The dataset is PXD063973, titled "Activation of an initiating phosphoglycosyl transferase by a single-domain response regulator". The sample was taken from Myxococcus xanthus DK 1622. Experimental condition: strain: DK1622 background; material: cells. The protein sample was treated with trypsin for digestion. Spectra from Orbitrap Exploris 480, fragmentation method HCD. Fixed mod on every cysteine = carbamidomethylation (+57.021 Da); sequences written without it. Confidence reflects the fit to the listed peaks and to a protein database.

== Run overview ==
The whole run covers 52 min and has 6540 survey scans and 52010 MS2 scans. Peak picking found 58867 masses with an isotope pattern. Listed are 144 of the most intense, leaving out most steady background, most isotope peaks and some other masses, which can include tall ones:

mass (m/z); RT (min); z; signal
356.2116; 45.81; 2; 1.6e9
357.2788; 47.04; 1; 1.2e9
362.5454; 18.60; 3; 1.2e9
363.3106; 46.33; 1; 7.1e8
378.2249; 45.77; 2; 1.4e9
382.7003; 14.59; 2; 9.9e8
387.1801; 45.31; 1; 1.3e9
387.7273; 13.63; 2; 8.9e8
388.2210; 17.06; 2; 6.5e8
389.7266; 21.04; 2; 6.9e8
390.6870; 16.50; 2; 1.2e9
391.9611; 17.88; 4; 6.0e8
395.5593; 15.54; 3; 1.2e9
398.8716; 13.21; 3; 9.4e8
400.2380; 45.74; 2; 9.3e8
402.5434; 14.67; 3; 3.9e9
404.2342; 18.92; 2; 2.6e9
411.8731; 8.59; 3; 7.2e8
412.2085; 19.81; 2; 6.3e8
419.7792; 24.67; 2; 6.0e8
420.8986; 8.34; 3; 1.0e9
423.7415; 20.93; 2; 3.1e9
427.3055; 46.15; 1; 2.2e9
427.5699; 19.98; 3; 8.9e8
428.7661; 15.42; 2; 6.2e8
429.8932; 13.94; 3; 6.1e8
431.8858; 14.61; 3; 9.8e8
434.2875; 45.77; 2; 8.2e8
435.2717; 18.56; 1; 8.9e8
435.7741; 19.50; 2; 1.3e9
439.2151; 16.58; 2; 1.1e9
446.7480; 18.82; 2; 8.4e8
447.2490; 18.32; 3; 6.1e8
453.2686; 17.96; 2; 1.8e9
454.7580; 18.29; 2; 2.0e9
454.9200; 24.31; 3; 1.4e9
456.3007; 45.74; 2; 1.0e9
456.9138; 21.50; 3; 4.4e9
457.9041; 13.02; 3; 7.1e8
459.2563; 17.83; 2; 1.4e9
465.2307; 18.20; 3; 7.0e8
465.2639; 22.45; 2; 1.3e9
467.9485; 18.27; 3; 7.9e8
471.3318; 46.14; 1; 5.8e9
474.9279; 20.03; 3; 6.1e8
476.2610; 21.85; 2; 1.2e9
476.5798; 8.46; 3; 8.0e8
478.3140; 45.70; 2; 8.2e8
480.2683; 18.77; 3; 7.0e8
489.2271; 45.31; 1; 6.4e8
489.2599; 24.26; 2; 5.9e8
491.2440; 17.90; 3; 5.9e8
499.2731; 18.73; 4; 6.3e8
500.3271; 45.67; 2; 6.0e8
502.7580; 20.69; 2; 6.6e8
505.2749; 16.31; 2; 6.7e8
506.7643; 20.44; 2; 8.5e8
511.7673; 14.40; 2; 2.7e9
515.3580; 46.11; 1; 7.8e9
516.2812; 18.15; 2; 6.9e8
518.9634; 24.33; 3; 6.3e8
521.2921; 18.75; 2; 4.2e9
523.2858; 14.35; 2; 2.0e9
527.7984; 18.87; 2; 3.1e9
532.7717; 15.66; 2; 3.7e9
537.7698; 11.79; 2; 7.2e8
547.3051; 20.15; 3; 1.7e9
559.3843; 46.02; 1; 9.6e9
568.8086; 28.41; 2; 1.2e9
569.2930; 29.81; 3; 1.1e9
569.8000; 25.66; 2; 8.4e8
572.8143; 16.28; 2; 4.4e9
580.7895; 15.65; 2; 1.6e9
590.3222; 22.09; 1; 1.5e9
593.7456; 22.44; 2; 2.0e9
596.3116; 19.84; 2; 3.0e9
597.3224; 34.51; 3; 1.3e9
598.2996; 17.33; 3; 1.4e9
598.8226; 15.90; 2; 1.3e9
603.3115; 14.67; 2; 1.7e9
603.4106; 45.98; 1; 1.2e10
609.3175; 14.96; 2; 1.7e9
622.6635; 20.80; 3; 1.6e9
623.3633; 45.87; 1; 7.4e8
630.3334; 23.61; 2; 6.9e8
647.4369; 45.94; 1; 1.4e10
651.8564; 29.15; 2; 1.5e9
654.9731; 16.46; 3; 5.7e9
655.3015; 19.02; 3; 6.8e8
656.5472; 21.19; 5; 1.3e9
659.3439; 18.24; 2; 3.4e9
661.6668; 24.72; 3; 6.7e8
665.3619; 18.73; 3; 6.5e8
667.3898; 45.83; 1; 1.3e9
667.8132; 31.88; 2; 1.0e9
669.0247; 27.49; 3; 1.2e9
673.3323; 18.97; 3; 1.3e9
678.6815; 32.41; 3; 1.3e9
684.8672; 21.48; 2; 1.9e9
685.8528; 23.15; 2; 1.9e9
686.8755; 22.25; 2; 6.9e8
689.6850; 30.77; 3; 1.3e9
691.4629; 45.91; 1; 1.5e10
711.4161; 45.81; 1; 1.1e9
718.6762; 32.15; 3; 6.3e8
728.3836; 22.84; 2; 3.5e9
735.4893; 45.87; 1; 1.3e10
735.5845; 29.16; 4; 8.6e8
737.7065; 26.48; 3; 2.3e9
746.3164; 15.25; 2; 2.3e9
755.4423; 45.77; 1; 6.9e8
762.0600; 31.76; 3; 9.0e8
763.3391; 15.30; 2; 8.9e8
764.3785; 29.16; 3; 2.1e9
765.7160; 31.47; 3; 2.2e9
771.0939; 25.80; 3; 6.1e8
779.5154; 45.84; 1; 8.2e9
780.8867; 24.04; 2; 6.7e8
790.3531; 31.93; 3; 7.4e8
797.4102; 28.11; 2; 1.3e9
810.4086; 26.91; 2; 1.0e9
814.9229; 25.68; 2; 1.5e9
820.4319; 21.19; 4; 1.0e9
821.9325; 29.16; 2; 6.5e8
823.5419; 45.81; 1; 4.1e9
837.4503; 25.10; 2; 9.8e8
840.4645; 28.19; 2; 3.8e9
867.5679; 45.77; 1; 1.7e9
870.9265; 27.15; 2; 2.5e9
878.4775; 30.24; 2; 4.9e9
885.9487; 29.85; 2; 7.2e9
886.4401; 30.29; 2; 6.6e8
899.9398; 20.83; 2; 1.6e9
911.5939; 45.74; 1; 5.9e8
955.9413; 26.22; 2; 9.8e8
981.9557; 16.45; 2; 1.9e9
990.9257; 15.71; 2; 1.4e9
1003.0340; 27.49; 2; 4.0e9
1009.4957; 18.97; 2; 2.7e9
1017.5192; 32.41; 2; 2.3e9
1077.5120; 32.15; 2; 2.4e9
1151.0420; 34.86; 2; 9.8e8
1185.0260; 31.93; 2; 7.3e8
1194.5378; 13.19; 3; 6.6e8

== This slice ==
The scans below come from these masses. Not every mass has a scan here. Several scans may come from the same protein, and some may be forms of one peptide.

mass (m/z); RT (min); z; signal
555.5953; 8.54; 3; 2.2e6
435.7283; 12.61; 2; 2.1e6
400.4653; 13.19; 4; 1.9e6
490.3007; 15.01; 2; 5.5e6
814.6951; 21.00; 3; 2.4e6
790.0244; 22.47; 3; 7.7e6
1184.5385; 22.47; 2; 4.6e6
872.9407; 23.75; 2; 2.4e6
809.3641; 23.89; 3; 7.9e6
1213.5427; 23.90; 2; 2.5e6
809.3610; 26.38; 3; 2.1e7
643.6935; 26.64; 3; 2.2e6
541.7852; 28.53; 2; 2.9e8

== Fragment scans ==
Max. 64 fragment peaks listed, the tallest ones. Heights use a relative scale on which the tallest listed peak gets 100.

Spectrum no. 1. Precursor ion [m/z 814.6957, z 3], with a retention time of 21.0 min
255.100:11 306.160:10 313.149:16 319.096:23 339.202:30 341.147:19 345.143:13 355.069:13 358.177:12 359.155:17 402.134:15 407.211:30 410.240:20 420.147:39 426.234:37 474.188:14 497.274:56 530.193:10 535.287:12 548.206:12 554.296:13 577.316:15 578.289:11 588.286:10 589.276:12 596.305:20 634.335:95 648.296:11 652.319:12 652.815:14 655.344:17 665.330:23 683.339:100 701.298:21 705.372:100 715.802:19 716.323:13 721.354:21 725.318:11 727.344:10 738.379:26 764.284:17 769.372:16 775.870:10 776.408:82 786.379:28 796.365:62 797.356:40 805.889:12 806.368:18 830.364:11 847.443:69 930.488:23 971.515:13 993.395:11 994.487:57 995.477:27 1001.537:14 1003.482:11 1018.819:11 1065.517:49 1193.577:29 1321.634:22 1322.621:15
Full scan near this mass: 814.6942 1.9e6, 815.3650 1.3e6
Annotation:
  306.160 y2
  407.211 y3
  577.316 y5
  634.335 y6
  705.372 y7
  776.408 y8
  847.443 y9
  994.487 y10
  1065.517 y11
  1193.577 y12
  1321.634 y13
  775.870 y15²⁺
  319.096 b2
  420.147 b3
  548.206 b4
  764.284 b6
  993.395 b8
  930.488 y10-CH4SO
  588.286 y12-H2O²⁺
  652.319 y13-H2O²⁺
  652.815 y13-NH3²⁺
  255.100 b2-CH4SO
  402.134 b3-H2O
  530.193 b4-H2O
  341.147 internal ETQ-H2O
  345.143 internal TQD
  359.155 internal ETQ
  474.188 internal ETQD
Call: (+42.01)-M(+15.99)ETQDTQTQQQAM(+15.99)AAAGGITMR [99%]

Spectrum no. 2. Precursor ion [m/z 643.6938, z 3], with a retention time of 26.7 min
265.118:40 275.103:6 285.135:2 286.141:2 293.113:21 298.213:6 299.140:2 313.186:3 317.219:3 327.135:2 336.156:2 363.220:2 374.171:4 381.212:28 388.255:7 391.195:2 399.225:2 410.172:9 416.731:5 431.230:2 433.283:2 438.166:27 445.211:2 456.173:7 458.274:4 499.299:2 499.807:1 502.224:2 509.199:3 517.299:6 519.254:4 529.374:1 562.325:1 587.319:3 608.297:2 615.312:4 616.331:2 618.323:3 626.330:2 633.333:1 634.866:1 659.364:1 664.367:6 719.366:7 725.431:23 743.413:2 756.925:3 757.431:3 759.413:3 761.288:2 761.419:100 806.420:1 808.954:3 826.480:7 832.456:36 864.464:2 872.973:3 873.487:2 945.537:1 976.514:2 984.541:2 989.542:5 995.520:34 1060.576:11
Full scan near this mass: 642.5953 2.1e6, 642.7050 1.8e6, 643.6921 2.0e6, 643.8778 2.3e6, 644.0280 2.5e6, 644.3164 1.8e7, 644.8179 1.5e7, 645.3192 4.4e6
Annotation:
  391.195 y3
  519.254 y4
  618.323 y5
  719.366 y6
  832.456 y7
  416.731 y7²⁺
  945.537 y8
  1060.576 y9
  659.364 y11²⁺
  759.413 y13²⁺
  808.954 y14²⁺
  872.973 y15²⁺
  313.186 b3
  984.541 b9
  374.171 y3-NH3
  502.224 y4-NH3
  864.464 y15-NH3²⁺
Call: AIQVTVEKDILTVQSER [99%]
Probably co-isolated: EYYAPFEAGLK (2+), giving b2 293.113, y3 317.219, y4 388.255, y5 517.299, y6 664.367, y7 761.419, y9 995.520

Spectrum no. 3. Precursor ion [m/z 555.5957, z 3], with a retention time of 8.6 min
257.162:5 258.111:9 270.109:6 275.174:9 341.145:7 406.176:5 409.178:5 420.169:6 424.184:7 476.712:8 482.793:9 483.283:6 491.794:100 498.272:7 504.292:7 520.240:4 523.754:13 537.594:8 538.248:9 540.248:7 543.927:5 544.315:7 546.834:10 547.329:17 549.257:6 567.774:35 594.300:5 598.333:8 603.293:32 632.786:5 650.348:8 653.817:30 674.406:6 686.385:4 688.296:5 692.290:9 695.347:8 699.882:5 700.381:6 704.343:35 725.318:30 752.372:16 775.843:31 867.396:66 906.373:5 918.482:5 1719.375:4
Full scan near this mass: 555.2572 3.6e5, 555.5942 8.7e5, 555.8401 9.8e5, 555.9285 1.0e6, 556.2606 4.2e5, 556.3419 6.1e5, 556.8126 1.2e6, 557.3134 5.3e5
Annotation:
  504.292 y4
  674.406 y6
  918.482 y8
  567.774 y10²⁺
  603.293 y11²⁺
  653.817 y12²⁺
  704.343 y13²⁺
  258.111 b2
  594.300 y11-H2O²⁺
  695.347 y13-H2O²⁺
  341.145 b3-H2O
Call: EQTTASEEDGLSNRK [99%]

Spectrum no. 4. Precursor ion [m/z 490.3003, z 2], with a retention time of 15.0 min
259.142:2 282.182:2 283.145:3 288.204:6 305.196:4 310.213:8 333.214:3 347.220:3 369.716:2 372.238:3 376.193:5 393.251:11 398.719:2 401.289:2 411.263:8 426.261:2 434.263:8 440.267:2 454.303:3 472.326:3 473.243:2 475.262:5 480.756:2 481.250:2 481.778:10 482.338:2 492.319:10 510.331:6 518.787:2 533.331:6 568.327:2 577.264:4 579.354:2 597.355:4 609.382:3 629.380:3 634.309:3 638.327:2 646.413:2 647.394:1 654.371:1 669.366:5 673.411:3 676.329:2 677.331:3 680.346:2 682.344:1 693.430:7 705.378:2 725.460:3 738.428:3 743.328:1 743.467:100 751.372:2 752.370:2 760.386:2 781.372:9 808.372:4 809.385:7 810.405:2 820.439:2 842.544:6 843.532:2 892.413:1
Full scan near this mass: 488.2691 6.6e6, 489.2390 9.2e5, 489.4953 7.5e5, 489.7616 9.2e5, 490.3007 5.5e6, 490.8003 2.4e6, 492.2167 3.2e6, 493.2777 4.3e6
Annotation:
  333.214 y3
  434.263 y4
  533.331 y5
  646.413 y6
  743.467 y7
  372.238 y7²⁺
  842.544 y8
  647.394 b6
  725.460 y7-H2O
  629.380 b6-H2O
  310.213 internal VPI
  411.263 internal PIVT
  510.331 internal PIVTV
Call: HVPIVTVSK [99%]
Probably co-isolated: EIEHAILR (2+), giving y2 288.204, y3 401.289, y4 472.326, y5 609.382, y6 738.428

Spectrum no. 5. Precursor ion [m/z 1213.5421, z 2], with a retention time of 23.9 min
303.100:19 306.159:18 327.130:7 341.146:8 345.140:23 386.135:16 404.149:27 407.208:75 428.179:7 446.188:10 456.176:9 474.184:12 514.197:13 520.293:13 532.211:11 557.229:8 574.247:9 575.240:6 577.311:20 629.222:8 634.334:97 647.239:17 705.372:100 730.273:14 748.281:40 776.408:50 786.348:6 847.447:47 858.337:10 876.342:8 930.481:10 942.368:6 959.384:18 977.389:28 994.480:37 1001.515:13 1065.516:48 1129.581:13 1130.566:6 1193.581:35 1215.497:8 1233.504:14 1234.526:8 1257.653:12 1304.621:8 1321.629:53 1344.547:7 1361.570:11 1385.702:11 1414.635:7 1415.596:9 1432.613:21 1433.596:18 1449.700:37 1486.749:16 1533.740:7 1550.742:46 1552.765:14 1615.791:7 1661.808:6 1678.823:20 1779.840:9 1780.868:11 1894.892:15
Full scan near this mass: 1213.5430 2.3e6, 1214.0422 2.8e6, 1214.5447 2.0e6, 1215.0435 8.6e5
Compared with scan 1, this peptide measures about 16.00 Da lighter. The peaks in common include that scan's y6, y7, y8, y9, y10, y11, y12 and y13. Shifted by that mass: scan 1's b2 to 303.100, b3 to 404.149, b4 to 532.211, b6 to 748.281, b8 to 977.389.
Annotation:
  306.159 y2
  407.208 y3
  520.293 y4
  577.311 y5
  634.334 y6
  705.372 y7
  776.408 y8
  847.447 y9
  994.480 y10
  1065.516 y11
  1193.581 y12
  1321.629 y13
  1449.700 y14
  1550.742 y15
  1678.823 y16
  1779.840 y17
  1894.892 y18
  303.100 b2
  404.149 b3
  532.211 b4
  647.239 b5
  748.281 b6
  876.342 b7
  977.389 b8
  1233.504 b10
  1361.570 b11
  1432.613 b12
  930.481 y10-CH4SO
  1001.515 y11-CH4SO
  1129.581 y12-CH4SO
  1304.621 y13-NH3
  1385.702 y14-CH4SO
  1486.749 y15-CH4SO
  1533.740 y15-NH3
  386.135 b3-H2O
  514.197 b4-H2O
  629.222 b5-H2O
  730.273 b6-H2O
  858.337 b7-H2O
  959.384 b8-H2O
  1215.497 b10-H2O
  1344.547 b11-NH3
  1415.596 b12-NH3
  327.130 internal TQD-H2O
  345.140 internal TQD
  446.188 internal TQDT
  474.184 internal ETQD
Call: (+42.01)-METQDTQTQQQAM(+15.99)AAAGGITMR [99%]

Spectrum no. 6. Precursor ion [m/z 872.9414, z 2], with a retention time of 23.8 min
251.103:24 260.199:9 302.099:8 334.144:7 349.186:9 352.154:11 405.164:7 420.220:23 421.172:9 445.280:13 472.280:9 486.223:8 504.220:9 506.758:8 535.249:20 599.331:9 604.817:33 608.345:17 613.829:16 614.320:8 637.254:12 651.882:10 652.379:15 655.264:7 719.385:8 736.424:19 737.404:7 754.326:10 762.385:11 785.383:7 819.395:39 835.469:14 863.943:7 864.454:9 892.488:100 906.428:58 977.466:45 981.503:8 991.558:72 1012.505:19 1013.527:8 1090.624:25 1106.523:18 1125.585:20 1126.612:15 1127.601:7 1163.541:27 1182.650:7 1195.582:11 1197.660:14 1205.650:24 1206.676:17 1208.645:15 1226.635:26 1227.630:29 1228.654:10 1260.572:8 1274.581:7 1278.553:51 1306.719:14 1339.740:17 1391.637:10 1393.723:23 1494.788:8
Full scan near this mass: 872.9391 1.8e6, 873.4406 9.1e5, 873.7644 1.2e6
Annotation:
  260.199 y2
  445.280 y5
  608.345 y6
  835.469 y8
  892.488 y9
  991.558 y10
  1090.624 y11
  1205.650 y12
  1306.719 y13
  1393.723 y14
  1494.788 y15
  251.103 b2
  352.154 b3
  655.264 b6
  754.326 b7
  719.385 y7-NH3
  334.144 b3-H2O
  421.172 b4-H2O
  637.254 b6-H2O
  863.943 parent-H2O²⁺
  405.164 internal TSTD
Call: SYTSTDVVGVQYGGALK [99%]

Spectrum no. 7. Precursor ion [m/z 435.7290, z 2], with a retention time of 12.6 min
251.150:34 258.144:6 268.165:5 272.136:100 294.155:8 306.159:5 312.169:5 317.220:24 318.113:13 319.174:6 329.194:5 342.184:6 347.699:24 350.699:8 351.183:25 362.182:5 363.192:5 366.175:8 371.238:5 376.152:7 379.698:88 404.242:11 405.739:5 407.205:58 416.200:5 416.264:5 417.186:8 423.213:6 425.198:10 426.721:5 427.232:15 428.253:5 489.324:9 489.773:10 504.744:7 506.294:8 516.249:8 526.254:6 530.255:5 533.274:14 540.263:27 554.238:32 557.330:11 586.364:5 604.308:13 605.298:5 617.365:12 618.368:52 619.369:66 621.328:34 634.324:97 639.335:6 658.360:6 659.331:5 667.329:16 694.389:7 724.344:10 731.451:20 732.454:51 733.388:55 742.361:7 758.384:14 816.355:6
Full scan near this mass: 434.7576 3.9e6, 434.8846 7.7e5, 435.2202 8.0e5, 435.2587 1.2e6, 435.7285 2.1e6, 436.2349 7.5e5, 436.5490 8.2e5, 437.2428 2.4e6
Annotation:
  317.220 y3
  634.324 y6
  733.388 y7
  294.155 b3
  425.198 b4
  554.238 b5
  667.329 b6
  724.344 b7
  428.253 y4-H2O
  426.721 parent-H2O²⁺
  318.113 internal GME
Call: HVGMELGK [99%]

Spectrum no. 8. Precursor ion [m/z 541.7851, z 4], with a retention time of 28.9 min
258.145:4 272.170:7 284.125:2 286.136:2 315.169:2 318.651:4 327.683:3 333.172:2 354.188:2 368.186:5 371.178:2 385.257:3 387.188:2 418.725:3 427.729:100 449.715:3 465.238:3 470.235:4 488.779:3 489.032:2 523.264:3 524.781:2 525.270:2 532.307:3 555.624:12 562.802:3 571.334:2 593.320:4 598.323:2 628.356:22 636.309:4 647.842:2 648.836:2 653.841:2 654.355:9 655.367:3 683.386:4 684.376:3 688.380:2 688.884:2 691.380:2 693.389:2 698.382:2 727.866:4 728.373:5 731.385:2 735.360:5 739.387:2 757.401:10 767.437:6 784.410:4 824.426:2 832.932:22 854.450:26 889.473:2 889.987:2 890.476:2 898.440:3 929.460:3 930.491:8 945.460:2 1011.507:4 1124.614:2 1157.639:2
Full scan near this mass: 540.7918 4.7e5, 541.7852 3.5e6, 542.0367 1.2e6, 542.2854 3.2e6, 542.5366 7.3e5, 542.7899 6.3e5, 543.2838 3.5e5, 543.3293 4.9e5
Annotation:
  333.172 y3
  470.235 y4
  654.355 y6
  327.683 y6²⁺
  767.437 y7
  930.491 y8
  1157.639 y10
  647.842 y11²⁺
  727.866 y12²⁺
  784.410 y13²⁺
  523.264 y13³⁺
  832.932 y14²⁺
  555.624 y14³⁺
  889.473 y15²⁺
  593.320 y15³⁺
  258.145 b3
  387.188 b4
  315.169 y3-H2O
  824.426 y14-NH3²⁺
  735.360 internal PICHQV
  728.373 y12²⁺ M+1
Call: TGVELPICHQVYLIAHEGK [99%]
Probably co-isolated: DLPEGWIPR (2+), giving y2 272.170, y3 385.257, y4 571.334, y5 628.356, y6 757.401, y7 854.450

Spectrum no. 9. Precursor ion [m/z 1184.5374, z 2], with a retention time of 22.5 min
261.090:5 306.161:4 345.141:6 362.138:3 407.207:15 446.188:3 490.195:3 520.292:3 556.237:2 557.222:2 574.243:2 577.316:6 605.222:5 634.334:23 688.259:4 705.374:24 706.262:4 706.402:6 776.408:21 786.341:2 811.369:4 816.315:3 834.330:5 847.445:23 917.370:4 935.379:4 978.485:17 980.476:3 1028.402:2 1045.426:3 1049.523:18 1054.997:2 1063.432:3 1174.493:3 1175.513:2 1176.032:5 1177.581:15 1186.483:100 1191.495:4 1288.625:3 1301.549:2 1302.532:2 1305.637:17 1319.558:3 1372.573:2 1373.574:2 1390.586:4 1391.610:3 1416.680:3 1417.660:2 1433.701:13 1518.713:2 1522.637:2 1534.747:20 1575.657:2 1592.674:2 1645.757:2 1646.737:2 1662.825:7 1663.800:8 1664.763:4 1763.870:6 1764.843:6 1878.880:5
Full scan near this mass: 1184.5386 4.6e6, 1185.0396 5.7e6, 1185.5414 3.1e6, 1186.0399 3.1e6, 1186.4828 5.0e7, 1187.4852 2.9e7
Against scan 5, the neutral mass is about 58.01 Da lighter. Recurring here: scan 5's y2, y3, y4, y5, y6, y7, y8 and y9.
Annotation:
  306.161 y2
  407.207 y3
  520.292 y4
  577.316 y5
  634.334 y6
  705.374 y7
  776.408 y8
  847.445 y9
  978.485 y10
  1049.523 y11
  1177.581 y12
  1305.637 y13
  1433.701 y14
  1534.747 y15
  1878.880 y18
  261.090 b2
  362.138 b3
  490.195 b4
  605.222 b5
  834.330 b7
  935.379 b8
  1063.432 b9
  1191.495 b10
  1319.558 b11
  1390.586 b12
  1592.674 b14
  1288.625 y13-NH3
  1416.680 y14-NH3
  688.259 b6-H2O
  816.315 b7-H2O
  917.370 b8-H2O
  1045.426 b9-H2O
  1301.549 b11-H2O
  1302.532 b11-NH3
  1372.573 b12-H2O
  1373.574 b12-NH3
  1176.032 parent-NH3²⁺
  345.141 internal TQD
  446.188 internal TQDT
Call: METQDTQTQQQAMAAAGGITMR [99%]

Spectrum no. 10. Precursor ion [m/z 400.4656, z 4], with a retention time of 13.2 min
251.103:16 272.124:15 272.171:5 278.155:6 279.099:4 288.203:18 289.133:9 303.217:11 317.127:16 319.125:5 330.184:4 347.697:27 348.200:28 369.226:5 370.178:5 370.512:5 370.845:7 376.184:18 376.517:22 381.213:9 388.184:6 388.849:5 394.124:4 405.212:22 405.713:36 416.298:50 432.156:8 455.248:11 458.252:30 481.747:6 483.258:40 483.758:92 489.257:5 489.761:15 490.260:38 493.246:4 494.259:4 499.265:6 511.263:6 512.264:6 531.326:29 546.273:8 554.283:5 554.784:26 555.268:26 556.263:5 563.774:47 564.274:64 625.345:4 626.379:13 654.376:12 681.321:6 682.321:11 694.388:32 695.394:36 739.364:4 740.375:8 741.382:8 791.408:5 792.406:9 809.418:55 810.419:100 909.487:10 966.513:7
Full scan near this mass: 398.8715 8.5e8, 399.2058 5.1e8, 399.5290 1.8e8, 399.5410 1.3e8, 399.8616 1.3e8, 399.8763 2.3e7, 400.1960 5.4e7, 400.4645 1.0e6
Annotation: none made
Call: no reliable match

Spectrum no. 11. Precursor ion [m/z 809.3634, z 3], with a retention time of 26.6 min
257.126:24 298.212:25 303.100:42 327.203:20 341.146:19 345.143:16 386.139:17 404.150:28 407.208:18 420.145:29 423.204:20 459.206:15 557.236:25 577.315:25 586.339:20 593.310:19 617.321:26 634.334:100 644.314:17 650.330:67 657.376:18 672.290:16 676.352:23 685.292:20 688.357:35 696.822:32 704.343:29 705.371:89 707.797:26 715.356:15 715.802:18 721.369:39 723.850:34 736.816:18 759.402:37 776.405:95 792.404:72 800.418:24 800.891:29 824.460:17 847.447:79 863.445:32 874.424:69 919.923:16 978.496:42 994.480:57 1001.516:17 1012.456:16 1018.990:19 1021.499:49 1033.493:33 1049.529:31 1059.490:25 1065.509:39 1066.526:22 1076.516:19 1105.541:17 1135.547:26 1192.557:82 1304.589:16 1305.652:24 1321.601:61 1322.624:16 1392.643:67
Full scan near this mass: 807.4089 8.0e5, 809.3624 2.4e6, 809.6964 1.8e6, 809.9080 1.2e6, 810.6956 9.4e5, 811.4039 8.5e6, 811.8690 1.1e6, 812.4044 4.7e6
Same neutral mass as scan 5, at another charge, but 3 min later. A modification may sit on another residue here, which would move the fragments between the two sites. Shared peaks include scan 5's b2, b3, y10 and y11.
Annotation:
  423.204 y3
  593.310 y5
  650.330 y6
  721.369 y7
  792.404 y8
  863.445 y9
  994.480 y10
  1065.509 y11
  303.100 b2
  404.150 b3
  704.343 y7-NH3
  1001.516 y11-CH4SO
  386.139 b3-H2O
  257.126 internal AAGG
  345.143 internal TQD
  459.206 internal QQAM
Call: (+42.01)-METQDTQTQQQAMAAAGGITM(+15.99)R [60%] or (+42.01)-METQDTQTQQQAM(+15.99)AAAGGITMR [30%]
The site of the modification is ambiguous.

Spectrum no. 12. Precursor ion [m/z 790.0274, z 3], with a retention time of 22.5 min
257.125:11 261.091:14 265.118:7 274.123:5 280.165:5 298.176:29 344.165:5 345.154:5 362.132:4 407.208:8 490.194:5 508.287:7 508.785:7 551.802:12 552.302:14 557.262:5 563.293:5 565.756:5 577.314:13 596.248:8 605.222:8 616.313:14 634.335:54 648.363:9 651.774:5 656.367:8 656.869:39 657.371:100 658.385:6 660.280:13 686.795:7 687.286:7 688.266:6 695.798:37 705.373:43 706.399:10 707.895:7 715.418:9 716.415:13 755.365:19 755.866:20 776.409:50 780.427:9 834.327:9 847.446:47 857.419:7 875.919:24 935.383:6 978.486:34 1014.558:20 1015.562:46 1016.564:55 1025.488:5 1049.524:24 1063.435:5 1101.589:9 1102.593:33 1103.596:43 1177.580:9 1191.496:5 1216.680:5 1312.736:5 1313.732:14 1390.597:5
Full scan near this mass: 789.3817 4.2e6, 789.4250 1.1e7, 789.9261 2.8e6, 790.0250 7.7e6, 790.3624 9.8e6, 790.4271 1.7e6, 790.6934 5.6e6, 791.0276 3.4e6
Same neutral mass as scan 9, in a different charge state and at about the same time. Shared peaks include scan 9's y5, y6, y7, y8, y9, y10, y11 and y12.
Annotation:
  407.208 y3
  577.314 y5
  634.335 y6
  705.373 y7
  776.409 y8
  847.446 y9
  978.486 y10
  1049.524 y11
  1177.580 y12
  261.091 b2
  490.194 b4
  605.222 b5
  834.327 b7
  935.383 b8
  1063.435 b9
  1191.496 b10
  1390.597 b12
  688.266 b6-H2O
  257.125 internal AAGG
  274.123 internal AMA
Call: METQDTQTQQQAMAAAGGITMR [99%]

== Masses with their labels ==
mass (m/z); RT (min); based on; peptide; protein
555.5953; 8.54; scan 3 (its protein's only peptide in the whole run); EQTTASEEDGLSNRK; Conserved domain protein (Q1D723) (rests on one peptide)
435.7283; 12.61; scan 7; HVGMELGK; gpsA
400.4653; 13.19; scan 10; unassigned; -
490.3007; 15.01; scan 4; HVPIVTVSK; gpsA
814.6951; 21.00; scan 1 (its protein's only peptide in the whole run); (+42.01)-M(+15.99)ETQDTQTQQQAM(+15.99)AAAGGITMR; rpsB (rests on one peptide)
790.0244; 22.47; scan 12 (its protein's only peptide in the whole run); METQDTQTQQQAMAAAGGITMR; rpsB (rests on one peptide)
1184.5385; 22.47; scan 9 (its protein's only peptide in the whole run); METQDTQTQQQAMAAAGGITMR; rpsB (rests on one peptide)
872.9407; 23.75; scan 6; SYTSTDVVGVQYGGALK; gpsA
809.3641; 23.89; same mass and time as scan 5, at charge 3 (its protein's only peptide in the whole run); (+42.01)-METQDTQTQQQAM(+15.99)AAAGGITMR; rpsB (rests on one peptide)
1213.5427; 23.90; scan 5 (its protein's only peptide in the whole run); (+42.01)-METQDTQTQQQAM(+15.99)AAAGGITMR; rpsB (rests on one peptide)
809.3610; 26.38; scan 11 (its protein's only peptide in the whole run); (+42.01)-METQDTQTQQQAMAAAGGITM(+15.99)R (site uncertain); rpsB (rests on one peptide)
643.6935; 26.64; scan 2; AIQVTVEKDILTVQSER; Heat shock protein, HSP20 family (Q1DDC1)
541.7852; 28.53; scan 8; TGVELPICHQVYLIAHEGK; gpsA

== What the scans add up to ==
- Scans 4, 6, 7 and 8: 4 peptides of Glycerol-3-phosphate dehydrogenase [NAD(P)+] (gpsA, Q1DCL2). These scans cover residues 97-105, 175-191, 258-265 and 296-314 of its 335 residues.